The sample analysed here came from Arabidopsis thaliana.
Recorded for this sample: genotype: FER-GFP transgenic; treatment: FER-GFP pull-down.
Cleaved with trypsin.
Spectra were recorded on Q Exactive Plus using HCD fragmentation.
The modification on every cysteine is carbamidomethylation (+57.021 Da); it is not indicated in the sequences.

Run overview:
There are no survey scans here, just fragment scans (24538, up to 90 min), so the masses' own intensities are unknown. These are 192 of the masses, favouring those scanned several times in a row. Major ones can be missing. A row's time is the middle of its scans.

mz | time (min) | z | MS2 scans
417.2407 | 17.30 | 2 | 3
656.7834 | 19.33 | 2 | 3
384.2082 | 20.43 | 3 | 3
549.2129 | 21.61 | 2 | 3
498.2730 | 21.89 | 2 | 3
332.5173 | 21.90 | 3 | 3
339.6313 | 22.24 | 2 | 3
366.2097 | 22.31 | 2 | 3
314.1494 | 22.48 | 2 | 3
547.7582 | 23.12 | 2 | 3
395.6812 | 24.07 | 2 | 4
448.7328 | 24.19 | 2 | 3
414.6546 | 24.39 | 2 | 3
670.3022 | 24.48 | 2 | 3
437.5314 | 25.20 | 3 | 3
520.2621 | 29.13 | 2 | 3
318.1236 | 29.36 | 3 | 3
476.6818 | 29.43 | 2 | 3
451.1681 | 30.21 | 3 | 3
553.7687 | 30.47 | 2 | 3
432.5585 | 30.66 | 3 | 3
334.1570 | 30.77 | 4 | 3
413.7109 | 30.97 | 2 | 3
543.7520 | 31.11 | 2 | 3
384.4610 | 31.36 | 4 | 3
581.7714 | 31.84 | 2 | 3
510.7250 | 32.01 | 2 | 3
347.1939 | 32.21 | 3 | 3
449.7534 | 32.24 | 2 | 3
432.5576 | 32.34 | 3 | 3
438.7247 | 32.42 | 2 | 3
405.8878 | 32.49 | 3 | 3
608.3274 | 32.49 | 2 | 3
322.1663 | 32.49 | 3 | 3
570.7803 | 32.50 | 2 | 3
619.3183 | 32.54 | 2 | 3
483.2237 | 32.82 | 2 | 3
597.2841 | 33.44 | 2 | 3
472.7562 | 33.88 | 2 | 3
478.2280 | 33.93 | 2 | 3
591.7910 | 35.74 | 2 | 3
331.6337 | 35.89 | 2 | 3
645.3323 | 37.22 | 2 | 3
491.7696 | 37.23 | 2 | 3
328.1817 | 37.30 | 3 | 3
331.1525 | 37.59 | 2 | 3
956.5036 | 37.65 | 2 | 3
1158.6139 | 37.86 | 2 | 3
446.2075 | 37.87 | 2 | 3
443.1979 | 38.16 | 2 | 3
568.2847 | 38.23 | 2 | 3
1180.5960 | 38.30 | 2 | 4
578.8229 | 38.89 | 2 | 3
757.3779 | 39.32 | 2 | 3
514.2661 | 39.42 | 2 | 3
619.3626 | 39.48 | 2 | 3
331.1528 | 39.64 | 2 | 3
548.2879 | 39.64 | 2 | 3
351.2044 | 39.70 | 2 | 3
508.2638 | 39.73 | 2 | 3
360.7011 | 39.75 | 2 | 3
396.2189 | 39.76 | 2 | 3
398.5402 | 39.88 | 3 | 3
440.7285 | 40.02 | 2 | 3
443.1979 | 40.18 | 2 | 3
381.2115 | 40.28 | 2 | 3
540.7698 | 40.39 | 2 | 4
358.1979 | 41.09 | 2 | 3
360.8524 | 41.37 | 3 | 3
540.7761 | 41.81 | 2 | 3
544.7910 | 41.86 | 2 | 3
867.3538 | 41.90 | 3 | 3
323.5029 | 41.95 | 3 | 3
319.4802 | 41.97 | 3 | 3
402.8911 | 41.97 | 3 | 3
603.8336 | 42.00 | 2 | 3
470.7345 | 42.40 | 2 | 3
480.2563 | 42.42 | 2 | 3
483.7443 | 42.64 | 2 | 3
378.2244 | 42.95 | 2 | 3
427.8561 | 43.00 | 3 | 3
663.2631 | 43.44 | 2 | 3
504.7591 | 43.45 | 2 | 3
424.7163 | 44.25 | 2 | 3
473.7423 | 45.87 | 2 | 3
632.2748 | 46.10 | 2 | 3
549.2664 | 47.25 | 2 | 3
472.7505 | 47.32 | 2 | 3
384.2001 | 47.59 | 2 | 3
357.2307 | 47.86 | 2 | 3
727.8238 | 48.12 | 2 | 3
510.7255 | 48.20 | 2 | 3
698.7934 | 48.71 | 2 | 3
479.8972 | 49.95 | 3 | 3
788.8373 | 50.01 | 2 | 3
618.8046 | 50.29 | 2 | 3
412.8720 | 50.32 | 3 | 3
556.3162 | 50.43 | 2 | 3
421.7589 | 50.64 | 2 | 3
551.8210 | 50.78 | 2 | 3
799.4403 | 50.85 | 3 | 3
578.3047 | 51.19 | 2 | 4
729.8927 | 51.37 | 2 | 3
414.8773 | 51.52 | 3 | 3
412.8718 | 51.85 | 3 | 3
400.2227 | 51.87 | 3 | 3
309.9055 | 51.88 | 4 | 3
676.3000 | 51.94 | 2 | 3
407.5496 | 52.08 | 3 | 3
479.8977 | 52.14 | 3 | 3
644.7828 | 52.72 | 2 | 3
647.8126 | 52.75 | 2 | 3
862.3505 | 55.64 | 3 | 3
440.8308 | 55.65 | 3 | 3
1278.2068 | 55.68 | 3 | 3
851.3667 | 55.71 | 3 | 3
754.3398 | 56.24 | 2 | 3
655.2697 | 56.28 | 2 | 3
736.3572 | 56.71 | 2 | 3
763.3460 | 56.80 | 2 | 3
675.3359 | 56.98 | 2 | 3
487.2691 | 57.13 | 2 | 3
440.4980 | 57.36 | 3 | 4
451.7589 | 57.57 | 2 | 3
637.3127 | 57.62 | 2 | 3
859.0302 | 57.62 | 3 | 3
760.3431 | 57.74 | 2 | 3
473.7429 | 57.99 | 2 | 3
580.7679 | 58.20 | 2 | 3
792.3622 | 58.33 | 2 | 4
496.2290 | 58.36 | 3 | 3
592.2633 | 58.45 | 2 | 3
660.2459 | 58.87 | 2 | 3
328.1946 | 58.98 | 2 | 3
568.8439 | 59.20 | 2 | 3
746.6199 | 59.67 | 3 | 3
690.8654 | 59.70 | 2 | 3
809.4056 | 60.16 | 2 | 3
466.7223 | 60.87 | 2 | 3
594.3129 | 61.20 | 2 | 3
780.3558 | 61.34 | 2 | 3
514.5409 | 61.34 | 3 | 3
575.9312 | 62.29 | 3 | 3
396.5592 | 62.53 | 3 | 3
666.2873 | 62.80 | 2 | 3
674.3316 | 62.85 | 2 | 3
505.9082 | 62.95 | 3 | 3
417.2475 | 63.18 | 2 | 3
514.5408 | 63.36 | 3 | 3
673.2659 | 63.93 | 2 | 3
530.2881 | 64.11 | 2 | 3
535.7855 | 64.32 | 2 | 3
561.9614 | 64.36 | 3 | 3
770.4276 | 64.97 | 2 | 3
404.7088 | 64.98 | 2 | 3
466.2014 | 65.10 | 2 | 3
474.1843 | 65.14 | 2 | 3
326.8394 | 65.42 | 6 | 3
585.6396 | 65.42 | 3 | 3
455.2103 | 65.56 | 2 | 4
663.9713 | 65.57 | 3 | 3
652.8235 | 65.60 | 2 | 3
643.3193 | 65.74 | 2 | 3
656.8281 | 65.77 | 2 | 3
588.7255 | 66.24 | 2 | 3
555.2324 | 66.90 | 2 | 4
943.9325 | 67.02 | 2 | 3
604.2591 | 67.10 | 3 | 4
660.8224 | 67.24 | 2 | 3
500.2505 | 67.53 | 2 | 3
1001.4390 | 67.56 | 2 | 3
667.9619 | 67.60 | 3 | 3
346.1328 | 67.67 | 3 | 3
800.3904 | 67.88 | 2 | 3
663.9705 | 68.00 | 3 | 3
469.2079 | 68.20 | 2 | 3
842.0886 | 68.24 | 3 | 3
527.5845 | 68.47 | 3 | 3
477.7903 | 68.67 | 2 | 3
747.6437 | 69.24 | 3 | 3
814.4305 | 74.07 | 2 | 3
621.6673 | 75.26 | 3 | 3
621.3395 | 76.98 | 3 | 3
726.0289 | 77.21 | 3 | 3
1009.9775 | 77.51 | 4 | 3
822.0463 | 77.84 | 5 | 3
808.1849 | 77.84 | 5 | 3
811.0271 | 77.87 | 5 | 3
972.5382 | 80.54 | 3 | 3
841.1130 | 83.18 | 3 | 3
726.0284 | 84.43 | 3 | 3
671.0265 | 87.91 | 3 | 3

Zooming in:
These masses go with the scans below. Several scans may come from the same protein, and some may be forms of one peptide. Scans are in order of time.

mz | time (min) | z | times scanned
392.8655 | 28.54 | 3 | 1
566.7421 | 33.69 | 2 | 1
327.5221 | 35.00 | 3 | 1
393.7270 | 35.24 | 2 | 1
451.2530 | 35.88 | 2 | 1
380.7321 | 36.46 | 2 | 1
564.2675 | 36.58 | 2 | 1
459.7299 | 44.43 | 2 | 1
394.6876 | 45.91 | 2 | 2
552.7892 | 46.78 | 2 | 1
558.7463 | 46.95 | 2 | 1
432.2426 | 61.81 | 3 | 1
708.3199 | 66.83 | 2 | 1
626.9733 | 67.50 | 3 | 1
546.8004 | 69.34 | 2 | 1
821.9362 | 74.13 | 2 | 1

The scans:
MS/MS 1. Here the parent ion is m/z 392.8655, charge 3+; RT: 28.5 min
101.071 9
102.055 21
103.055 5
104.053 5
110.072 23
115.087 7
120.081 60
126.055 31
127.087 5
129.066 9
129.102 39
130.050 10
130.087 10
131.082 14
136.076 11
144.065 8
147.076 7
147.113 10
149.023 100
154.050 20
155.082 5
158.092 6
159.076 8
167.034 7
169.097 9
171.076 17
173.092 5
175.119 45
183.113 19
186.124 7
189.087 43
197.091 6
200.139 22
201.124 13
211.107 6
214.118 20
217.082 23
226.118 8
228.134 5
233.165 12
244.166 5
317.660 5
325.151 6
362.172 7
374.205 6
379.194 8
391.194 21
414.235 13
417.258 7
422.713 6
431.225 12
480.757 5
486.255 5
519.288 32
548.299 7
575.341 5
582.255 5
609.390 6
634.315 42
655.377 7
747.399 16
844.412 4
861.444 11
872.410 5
What each peak is: 175.119 = y1, 391.194 = y3, 519.288 = y4, 634.315 = y5, 317.660 = y5^2, 747.399 = y6, 374.205 = y6^2, 861.444 = y7, 431.225 = y7^2, 480.757 = y8^2, 217.082 = b2, 158.092 = y1-NH3, 844.412 = y7-NH3, 422.713 = y7-NH3^2, 189.087 = a2, 102.055 = imm(E)
Best match: SEVNIDKSER
Confidence: 99%
From: Alpha-amylase 3, chloroplastic (AMY3, Q94A41)

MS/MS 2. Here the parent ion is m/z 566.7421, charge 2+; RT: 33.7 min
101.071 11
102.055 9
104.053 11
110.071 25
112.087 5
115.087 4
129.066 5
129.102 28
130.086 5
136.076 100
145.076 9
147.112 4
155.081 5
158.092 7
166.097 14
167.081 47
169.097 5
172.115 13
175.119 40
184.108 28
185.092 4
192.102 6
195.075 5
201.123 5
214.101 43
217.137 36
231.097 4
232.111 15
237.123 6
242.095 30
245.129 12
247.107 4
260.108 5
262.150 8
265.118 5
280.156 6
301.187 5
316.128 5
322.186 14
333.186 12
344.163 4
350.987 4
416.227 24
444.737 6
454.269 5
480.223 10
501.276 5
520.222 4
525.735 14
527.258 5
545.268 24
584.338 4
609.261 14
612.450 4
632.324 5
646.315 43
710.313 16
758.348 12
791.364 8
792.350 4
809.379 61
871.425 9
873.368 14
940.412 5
What each peak is: 175.119 = y1, 262.150 = y2, 333.186 = y3, 480.223 = y4, 609.261 = y5, 710.313 = y6, 873.368 = y7, 260.108 = b2, 158.092 = y1-NH3, 416.227 = y4-CH4SO, 545.268 = y5-CH4SO, 646.315 = y6-CH4SO, 809.379 = y7-CH4SO, 940.412 = y8-CH4SO, 242.095 = b2-H2O, 101.071 = a1, 232.111 = a2, 102.055 = imm(E), 104.053 = imm(M), 112.087 = imm(R-NH3), 136.076 = imm(Y)
Best match: QMYTEM(+15.99)ASR
Confidence: 99%
From: Large ribosomal subunit protein eL20y (RPL18AB, P51418) (or a close relative)

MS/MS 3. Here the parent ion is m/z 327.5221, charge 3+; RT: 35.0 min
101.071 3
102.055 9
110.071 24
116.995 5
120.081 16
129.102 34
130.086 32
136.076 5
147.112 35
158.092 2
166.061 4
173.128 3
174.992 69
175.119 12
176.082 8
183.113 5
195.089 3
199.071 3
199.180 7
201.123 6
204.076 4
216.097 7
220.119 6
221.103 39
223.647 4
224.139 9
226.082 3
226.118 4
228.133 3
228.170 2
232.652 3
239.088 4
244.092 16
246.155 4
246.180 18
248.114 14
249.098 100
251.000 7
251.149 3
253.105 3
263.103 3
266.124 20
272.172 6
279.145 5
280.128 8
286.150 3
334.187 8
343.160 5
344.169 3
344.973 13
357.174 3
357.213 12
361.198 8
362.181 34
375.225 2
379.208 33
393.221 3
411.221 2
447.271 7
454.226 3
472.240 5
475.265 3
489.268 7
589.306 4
What each peak is: 147.112 = y1, 246.180 = y2, 375.225 = y3, 489.268 = y4, 266.124 = b2, 379.208 = b3, 129.102 = y1-H2O, 130.086 = y1-NH3, 228.170 = y2-H2O, 357.213 = y3-H2O, 472.240 = y4-NH3, 248.114 = b2-H2O, 249.098 = b2-NH3, 361.198 = b3-H2O, 362.181 = b3-NH3, 475.265 = b4-NH3, 589.306 = b5-NH3, 101.071 = a1, 216.097 = int NE-CO, 226.082 = int NE-H2O, 228.133 = int IN, 244.092 = int NE, 251.149 = int HL, 343.160 = int NEV, 357.174 = int INE, 102.055 = imm(E), 110.071 = imm(H)
Best match: QHLINEVK
Confidence: 65%
Also possible: QHLLNEVK - 30%
Leucine and isoleucine cannot be told apart here.
From: T-complex protein 1 subunit zeta 1 (CCT6A, Q9M888) (or a close relative)

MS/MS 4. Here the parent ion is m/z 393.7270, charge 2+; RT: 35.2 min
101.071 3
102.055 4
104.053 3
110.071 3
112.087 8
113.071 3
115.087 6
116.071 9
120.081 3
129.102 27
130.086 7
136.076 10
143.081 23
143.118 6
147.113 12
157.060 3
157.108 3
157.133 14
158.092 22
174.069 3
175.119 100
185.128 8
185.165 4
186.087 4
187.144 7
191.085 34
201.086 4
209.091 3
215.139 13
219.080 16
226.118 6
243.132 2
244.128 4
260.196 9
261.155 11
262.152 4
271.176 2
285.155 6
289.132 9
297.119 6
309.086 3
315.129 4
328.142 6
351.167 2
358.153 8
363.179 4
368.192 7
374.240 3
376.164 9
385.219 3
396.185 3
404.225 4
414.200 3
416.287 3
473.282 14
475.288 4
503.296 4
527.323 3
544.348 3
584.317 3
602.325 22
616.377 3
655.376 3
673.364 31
What each peak is: 175.119 = y1, 473.282 = y4, 602.325 = y5, 673.364 = y6, 185.128 = b2, 157.108 = y1-H2O, 158.092 = y1-NH3, 271.176 = y2-NH3, 584.317 = y5-H2O, 157.133 = a2, 297.119 = int EAN-H2O, 315.129 = int EAN, 102.055 = imm(E), 112.087 = imm(R-NH3)
Best match: IAEANLR
Confidence: 95%
From: ATP synthase epsilon chain, chloroplastic (atpE, P09468)

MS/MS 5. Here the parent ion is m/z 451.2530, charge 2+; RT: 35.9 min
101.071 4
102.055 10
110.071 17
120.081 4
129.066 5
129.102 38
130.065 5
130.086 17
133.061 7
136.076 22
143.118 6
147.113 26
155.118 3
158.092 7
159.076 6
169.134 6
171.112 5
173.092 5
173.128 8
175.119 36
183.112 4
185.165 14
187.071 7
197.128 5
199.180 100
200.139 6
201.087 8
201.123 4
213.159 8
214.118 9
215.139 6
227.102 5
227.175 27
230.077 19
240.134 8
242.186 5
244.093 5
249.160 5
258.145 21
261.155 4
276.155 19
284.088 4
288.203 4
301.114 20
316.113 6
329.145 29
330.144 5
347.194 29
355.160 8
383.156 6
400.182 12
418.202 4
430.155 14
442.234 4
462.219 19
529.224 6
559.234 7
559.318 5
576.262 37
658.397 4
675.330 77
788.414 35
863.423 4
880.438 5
What each peak is: 147.113 = y1, 276.155 = y2, 347.194 = y3, 462.219 = y4, 576.262 = y5, 675.330 = y6, 788.414 = y7, 227.175 = b2, 129.102 = y1-H2O, 130.086 = y1-NH3, 258.145 = y2-H2O, 559.234 = y5-NH3, 199.180 = a2, 159.076 = int DA-CO, 173.092 = int AE-CO, 185.165 = int LV-CO, 187.071 = int DA, 201.087 = int AE, 213.159 = int LV, 214.118 = int VN, 230.077 = int ND, 301.114 = int NDA, 316.113 = int DAE, 329.145 = int VND, 400.182 = int VNDA, 430.155 = int NDAE, 102.055 = imm(E)
Best match: ILVNDAEK
Confidence: 99%
From: ATP synthase epsilon chain, chloroplastic (atpE, P09468)

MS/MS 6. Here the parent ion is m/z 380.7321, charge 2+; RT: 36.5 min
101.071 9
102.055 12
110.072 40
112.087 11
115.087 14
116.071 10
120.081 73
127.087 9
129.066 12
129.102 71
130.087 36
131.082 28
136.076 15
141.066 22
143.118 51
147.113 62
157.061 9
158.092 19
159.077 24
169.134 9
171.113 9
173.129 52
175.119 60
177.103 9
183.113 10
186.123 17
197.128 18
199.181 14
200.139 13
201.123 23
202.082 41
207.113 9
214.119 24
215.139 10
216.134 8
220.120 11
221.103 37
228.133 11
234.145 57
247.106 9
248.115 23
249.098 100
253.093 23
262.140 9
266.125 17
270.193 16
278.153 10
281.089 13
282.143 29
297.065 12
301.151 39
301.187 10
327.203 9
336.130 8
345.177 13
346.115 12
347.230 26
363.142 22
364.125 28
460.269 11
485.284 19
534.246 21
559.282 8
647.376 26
What each peak is: 147.113 = y1, 234.145 = y2, 347.230 = y3, 647.376 = y6, 201.123 = b2, 129.102 = y1-H2O, 130.087 = y1-NH3, 216.134 = y2-H2O, 215.139 = y4-NH3^2, 183.113 = b2-H2O, 173.129 = a2, 301.151 = int SNV, 327.203 = int NVI
Best match: LSNVISK
Confidence: 95%
From: ADP,ATP carrier protein 1, chloroplastic (AATP1, Q39002) (or a close relative)

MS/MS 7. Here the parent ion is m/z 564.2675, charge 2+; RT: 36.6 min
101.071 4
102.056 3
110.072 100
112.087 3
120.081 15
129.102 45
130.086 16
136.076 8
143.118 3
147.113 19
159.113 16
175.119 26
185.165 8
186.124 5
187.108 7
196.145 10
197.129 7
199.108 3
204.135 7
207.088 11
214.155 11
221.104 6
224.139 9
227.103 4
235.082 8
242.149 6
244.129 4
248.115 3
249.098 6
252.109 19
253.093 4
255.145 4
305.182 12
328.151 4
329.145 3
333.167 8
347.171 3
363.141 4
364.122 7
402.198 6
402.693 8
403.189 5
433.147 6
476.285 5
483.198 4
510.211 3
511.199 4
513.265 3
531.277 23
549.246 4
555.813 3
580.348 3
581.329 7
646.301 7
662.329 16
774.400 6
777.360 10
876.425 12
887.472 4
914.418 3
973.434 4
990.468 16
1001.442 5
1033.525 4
What each peak is: 175.119 = y1, 549.246 = y4, 662.329 = y5, 777.360 = y6, 876.425 = y7, 990.468 = y8, 252.109 = b2, 433.147 = y3-NH3, 973.434 = y8-NH3, 235.082 = b2-NH3, 333.167 = b3-H2O, 329.145 = int NVD, 110.072 = imm(H), 112.087 = imm(R-NH3)
Best match: HNVDLVCDR
Confidence: 99%
From: S-alkyl-thiohydroximate lyase SUR1 (SUR1, Q9SIV0)

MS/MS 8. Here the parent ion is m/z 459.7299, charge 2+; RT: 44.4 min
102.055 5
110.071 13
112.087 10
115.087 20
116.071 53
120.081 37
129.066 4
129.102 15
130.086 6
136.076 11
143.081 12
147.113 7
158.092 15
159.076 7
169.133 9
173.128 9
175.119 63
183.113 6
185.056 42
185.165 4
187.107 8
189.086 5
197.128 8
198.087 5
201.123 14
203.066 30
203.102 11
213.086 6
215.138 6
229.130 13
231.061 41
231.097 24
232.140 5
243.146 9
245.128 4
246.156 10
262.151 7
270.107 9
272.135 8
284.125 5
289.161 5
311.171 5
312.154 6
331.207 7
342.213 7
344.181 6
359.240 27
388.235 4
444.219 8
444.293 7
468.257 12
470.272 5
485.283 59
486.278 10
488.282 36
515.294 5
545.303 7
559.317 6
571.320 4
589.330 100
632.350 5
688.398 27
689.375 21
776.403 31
What each peak is: 175.119 = y1, 246.156 = y2, 359.240 = y3, 488.282 = y4, 589.330 = y5, 688.398 = y6, 231.061 = b2, 158.092 = y1-NH3, 229.130 = y2-NH3, 342.213 = y3-NH3, 470.272 = y4-H2O, 571.320 = y5-H2O, 203.066 = a2, 344.181 = int TEI, 102.055 = imm(E), 112.087 = imm(R-NH3)
Best match: DDVTEIAR
Confidence: 99%
From: Large ribosomal subunit protein uL11z (RPL12A, P50883) (or a close relative)

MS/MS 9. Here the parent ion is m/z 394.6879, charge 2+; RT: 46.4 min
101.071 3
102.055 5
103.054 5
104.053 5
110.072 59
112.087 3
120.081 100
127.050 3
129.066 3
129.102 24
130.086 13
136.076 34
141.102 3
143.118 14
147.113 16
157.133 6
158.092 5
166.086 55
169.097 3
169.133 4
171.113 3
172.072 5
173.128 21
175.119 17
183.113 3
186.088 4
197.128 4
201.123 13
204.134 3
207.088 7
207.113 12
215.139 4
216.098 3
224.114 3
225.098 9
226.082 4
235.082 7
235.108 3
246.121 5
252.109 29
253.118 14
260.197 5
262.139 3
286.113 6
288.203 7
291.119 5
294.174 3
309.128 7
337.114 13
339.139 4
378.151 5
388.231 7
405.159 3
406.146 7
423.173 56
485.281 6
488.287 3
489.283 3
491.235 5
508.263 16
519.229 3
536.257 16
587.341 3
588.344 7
What each peak is: 166.086 = y1, 253.118 = y2, 252.109 = b2, 309.128 = b3, 423.173 = b4, 536.257 = b5, 235.108 = y2-H2O, 235.082 = b2-NH3, 291.119 = b3-H2O, 405.159 = b4-H2O, 406.146 = b4-NH3, 519.229 = b5-NH3, 224.114 = a2, 508.263 = a5, 172.072 = int NG, 173.128 = int IS-CO, 183.113 = int IS-H2O, 201.123 = int IS, 286.113 = int NGN, 110.072 = imm(H), 120.081 = imm(F)
Best match: HNGNISF
Confidence: 95%
From: Large ribosomal subunit protein uL11z (RPL12A, P50883) (or a close relative)

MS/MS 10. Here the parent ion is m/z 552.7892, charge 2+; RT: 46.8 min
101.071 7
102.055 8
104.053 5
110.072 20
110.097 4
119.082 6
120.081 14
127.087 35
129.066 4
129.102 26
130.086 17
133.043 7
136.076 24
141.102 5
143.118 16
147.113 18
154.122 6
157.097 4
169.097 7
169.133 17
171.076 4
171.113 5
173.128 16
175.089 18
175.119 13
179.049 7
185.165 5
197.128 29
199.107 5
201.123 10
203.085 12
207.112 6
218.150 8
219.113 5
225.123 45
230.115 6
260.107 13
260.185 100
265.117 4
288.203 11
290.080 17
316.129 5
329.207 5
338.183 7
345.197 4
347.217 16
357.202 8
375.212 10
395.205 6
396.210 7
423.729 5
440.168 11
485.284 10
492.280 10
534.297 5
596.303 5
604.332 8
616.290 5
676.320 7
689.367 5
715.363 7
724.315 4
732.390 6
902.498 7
What each peak is: 147.113 = y1, 218.150 = y2, 604.332 = y6, 732.390 = y7, 902.498 = y9, 203.085 = b2, 260.107 = b3, 129.102 = y1-H2O, 130.086 = y1-NH3, 201.123 = y2-NH3, 715.363 = y7-NH3, 175.089 = a2, 101.071 = imm(Q), 102.055 = imm(E), 104.053 = imm(M)
Best match: AMGIQGTEVAK
Confidence: 99%
From: Calcium-transporting ATPase 10, plasma membrane-type (ACA10, Q9SZR1)

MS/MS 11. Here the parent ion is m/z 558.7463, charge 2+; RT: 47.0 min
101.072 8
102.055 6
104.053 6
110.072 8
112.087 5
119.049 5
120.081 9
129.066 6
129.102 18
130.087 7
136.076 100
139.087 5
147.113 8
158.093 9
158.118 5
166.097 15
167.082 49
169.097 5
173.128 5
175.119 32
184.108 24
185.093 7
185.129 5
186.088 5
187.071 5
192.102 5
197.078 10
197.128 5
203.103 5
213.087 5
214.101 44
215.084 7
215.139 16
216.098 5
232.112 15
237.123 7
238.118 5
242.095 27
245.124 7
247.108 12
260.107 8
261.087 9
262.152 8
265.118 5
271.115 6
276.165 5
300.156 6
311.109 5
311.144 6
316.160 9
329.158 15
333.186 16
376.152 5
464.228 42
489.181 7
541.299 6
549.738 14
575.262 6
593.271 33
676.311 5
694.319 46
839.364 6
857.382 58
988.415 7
Against scan 2, this peptide measures about 15.99 Da lighter. The peaks in common include that scan's b2, y1, y2 and y3. Moved by the same mass: scan 2's y4 to 464.228, y5 to 593.271, y6 to 694.319, y7 to 857.382.
What each peak is: 175.119 = y1, 262.152 = y2, 333.186 = y3, 464.228 = y4, 593.271 = y5, 694.319 = y6, 857.382 = y7, 988.415 = y8, 260.107 = b2, 158.093 = y1-NH3, 245.124 = y2-NH3, 316.160 = y3-NH3, 575.262 = y5-H2O, 676.311 = y6-H2O, 839.364 = y7-H2O, 242.095 = b2-H2O, 101.072 = a1, 232.112 = a2, 549.738 = parent-H2O^2, 237.123 = int YT-CO, 247.108 = int YT-H2O, 265.118 = int YT, 102.055 = imm(E), 104.053 = imm(M), 112.087 = imm(R-NH3), 136.076 = imm(Y)
Best match: QMYTEMASR
Confidence: 99%
From: Large ribosomal subunit protein eL20y (RPL18AB, P51418) (or a close relative)

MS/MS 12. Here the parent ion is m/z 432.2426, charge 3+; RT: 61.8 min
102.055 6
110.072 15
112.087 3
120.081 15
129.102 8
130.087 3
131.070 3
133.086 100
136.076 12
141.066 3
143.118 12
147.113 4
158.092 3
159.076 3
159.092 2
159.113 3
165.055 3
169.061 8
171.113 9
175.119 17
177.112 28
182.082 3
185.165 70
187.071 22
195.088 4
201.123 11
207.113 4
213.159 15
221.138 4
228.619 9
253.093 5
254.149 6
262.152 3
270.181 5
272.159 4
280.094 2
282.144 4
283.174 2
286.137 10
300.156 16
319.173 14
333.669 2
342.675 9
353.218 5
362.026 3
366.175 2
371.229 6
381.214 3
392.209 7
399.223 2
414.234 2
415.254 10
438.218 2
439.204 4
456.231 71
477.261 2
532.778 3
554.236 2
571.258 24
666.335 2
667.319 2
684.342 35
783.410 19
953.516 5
What each peak is: 175.119 = y1, 262.152 = y2, 319.173 = y3, 456.231 = y4, 228.619 = y4^2, 571.258 = y5, 684.342 = y6, 342.675 = y6^2, 783.410 = y7, 392.209 = y7^2, 953.516 = y9, 477.261 = y9^2, 213.159 = b2, 399.223 = b4, 158.092 = y1-NH3, 438.218 = y4-H2O, 439.204 = y4-NH3, 554.236 = y5-NH3, 666.335 = y6-H2O, 667.319 = y6-NH3, 333.669 = y6-H2O^2, 532.778 = y10-H2O^2, 381.214 = b4-H2O, 185.165 = a2, 371.229 = a4, 143.118 = int GL-CO, 159.076 = int EG-CO, 169.061 = int EG-H2O, 171.113 = int GL, 187.071 = int EG, 195.088 = int HG, 253.093 = int DH, 270.181 = int GLV, 282.144 = int EGL-H2O, 286.137 = int VEG, 300.156 = int EGL, 366.175 = int LDH, 102.055 = imm(E), 110.072 = imm(H), 112.087 = imm(R-NH3)
Best match: LVEGLVLDHGSR
Confidence: 65%
Also possible: LVEGIVLDHGSR - 30%
Leucine and isoleucine cannot be told apart here.
From: T-complex protein 1 subunit zeta 1 (CCT6A, Q9M888) (or a close relative)

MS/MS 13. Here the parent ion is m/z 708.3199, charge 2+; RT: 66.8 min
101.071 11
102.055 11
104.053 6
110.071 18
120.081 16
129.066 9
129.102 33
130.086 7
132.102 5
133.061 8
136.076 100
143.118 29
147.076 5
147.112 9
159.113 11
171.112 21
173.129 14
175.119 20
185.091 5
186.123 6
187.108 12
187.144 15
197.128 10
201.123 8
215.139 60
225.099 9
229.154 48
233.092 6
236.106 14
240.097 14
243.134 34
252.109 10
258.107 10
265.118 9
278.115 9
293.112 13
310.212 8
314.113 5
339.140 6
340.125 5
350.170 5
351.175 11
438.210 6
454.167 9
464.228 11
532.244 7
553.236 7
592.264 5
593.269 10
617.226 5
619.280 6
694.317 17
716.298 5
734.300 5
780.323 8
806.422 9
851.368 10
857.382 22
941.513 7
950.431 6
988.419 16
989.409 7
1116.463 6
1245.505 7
Relative to scan 11, this peptide measures about 299.15 Da heavier. Shared peaks include scan 11's y1, y4, y5, y6, y7 and y8.
What each peak is: 175.119 = y1, 464.228 = y4, 593.269 = y5, 694.317 = y6, 857.382 = y7, 988.419 = y8, 171.112 = b2, 143.118 = a2, 101.071 = imm(Q), 102.055 = imm(E), 104.053 = imm(M), 136.076 = imm(Y)
Best match: AVEQMYTEMASR
Confidence: 99%
From: Large ribosomal subunit protein eL20y (RPL18AB, P51418) (or a close relative)

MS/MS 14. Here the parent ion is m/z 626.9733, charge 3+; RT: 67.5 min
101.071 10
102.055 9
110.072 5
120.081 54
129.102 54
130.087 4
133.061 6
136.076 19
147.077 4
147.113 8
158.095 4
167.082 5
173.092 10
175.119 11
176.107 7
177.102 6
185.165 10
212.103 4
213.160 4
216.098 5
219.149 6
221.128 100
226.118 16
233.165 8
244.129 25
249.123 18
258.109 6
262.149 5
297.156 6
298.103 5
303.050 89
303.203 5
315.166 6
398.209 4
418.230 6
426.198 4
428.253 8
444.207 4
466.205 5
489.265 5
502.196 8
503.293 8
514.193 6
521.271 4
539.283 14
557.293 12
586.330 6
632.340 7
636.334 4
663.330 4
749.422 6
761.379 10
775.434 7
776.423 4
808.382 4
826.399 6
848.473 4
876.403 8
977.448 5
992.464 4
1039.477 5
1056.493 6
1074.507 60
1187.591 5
What each peak is: 175.119 = y1, 262.149 = y2, 503.293 = y4, 632.340 = y5, 761.379 = y6, 876.403 = y7, 977.448 = y8, 1074.507 = y9, 1187.591 = y10, 249.123 = b2, 1056.493 = y9-H2O, 221.128 = a2, 315.166 = int ADK, 428.253 = int ADKI, 444.207 = int EADK, 101.071 = imm(Q), 102.055 = imm(E), 120.081 = imm(F)
Best match: TFEADKIPTDEEQLSR
Confidence: 99%
From: Calcium-transporting ATPase 10, plasma membrane-type (ACA10, Q9SZR1)

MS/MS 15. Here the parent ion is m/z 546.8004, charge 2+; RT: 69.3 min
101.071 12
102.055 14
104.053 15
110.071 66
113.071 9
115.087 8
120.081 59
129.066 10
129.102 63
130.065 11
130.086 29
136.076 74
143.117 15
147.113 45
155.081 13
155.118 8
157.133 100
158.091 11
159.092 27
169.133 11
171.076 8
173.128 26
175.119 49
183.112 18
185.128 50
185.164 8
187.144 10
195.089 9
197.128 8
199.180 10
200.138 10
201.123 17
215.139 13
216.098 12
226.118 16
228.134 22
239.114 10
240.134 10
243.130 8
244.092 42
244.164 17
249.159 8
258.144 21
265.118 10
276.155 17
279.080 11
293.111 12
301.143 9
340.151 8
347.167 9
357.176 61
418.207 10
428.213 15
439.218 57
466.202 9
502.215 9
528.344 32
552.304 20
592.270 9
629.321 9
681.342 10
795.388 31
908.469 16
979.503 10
What each peak is: 147.113 = y1, 276.155 = y2, 439.218 = y3, 552.304 = y4, 681.342 = y5, 795.388 = y6, 908.469 = y7, 979.503 = y8, 185.128 = b2, 129.102 = y1-H2O, 130.086 = y1-NH3, 258.144 = y2-H2O, 157.133 = a2, 357.176 = int INE, 428.213 = int AINE, 102.055 = imm(E), 136.076 = imm(Y)
Best match: LAINEIYEK
Confidence: 99%
From: Large ribosomal subunit protein eL20y (RPL18AB, P51418)

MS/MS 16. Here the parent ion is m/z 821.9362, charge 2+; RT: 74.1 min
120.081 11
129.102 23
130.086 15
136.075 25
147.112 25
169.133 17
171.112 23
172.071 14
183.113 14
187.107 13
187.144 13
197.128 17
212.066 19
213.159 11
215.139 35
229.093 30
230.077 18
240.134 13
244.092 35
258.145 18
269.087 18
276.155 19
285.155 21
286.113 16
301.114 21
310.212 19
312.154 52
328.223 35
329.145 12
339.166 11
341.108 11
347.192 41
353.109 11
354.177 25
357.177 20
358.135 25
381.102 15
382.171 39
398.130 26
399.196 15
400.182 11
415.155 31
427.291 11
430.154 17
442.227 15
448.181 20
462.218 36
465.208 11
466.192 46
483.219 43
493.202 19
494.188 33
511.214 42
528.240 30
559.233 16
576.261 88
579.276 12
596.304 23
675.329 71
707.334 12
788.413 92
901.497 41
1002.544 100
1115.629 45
Against scan 5, the neutral mass is about 741.37 Da heavier. Shared peaks include scan 5's y1, y2, y3, y4, y5, y6 and y7.
What each peak is: 147.112 = y1, 276.155 = y2, 347.192 = y3, 462.218 = y4, 576.261 = y5, 675.329 = y6, 788.413 = y7, 901.497 = y8, 1002.544 = y9, 1115.629 = y10, 171.112 = b2, 285.155 = b3, 399.196 = b4, 528.240 = b5, 129.102 = y1-H2O, 130.086 = y1-NH3, 258.145 = y2-H2O, 559.233 = y5-NH3, 382.171 = b4-NH3, 511.214 = b5-NH3, 172.071 = int GN, 187.144 = int IT-CO, 197.128 = int IT-H2O, 213.159 = int LV, 215.139 = int IT, 229.093 = int NN, 230.077 = int ND, 244.092 = int NE, 286.113 = int GNN, 301.114 = int NDA, 310.212 = int ITI-H2O, 328.223 = int ITI, 329.145 = int VND, 339.166 = int NEI-H2O, 357.177 = int NEI, 358.135 = int NNE, 400.182 = int VNDA, 415.155 = int GNNE, 427.291 = int TILV, 430.154 = int NDAE, 442.227 = int LVND
Best match: IGNNEITILVNDAEK
Confidence: 99%
From: ATP synthase epsilon chain, chloroplastic (atpE, P09468)

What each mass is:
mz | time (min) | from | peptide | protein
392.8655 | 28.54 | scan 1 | SEVNIDKSER | AMY3
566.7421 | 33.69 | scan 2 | QMYTEM(+15.99)ASR | RPL18AB (or a close relative)
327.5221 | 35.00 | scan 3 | QHLINEVK (I or L uncertain) | CCT6A (or a close relative)
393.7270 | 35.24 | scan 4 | IAEANLR | atpE
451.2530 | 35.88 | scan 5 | ILVNDAEK | atpE
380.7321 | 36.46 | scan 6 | LSNVISK | AATP1 (or a close relative)
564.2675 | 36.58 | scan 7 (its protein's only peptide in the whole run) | HNVDLVCDR | SUR1 (rests on one peptide)
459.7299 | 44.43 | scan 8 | DDVTEIAR | RPL12A (or a close relative)
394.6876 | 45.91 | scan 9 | HNGNISF | RPL12A (or a close relative)
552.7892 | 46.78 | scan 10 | AMGIQGTEVAK | ACA10
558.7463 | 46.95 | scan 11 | QMYTEMASR | RPL18AB (or a close relative)
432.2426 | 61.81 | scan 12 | LVEGLVLDHGSR (I or L uncertain) | CCT6A (or a close relative)
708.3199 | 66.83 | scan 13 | AVEQMYTEMASR | RPL18AB (or a close relative)
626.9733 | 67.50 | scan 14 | TFEADKIPTDEEQLSR | ACA10
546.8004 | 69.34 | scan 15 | LAINEIYEK | RPL18AB
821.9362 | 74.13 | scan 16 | IGNNEITILVNDAEK | atpE

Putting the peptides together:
- Scans 2, 11, 13 and 15: 3 peptides of Large ribosomal subunit protein eL20y (RPL18AB, P51418). These scans cover residues 61-69 and 104-115 of its 178 residues. 2 of the peptides could also come from a close relative.
- Scans 3 and 12: 2 peptides of T-complex protein 1 subunit zeta 1 (CCT6A, Q9M888). These scans cover residues 209-220 and 423-430 of its 535 residues. Each could also come from a close relative.
- Scans 4, 5 and 16: 3 peptides of ATP synthase epsilon chain, chloroplastic (atpE, P09468). These scans cover residues 69-83 and 98-104 of its 132 residues.
- Scans 8 and 9: 2 peptides of Large ribosomal subunit protein uL11z (RPL12A, P50883). These scans cover residues 101-115 of its 166 residues. Each could also come from a close relative.
- Scans 10 and 14: 2 peptides of Calcium-transporting ATPase 10, plasma membrane-type (ACA10, Q9SZR1). These scans cover residues 653-668 and 805-815 of its 1069 residues.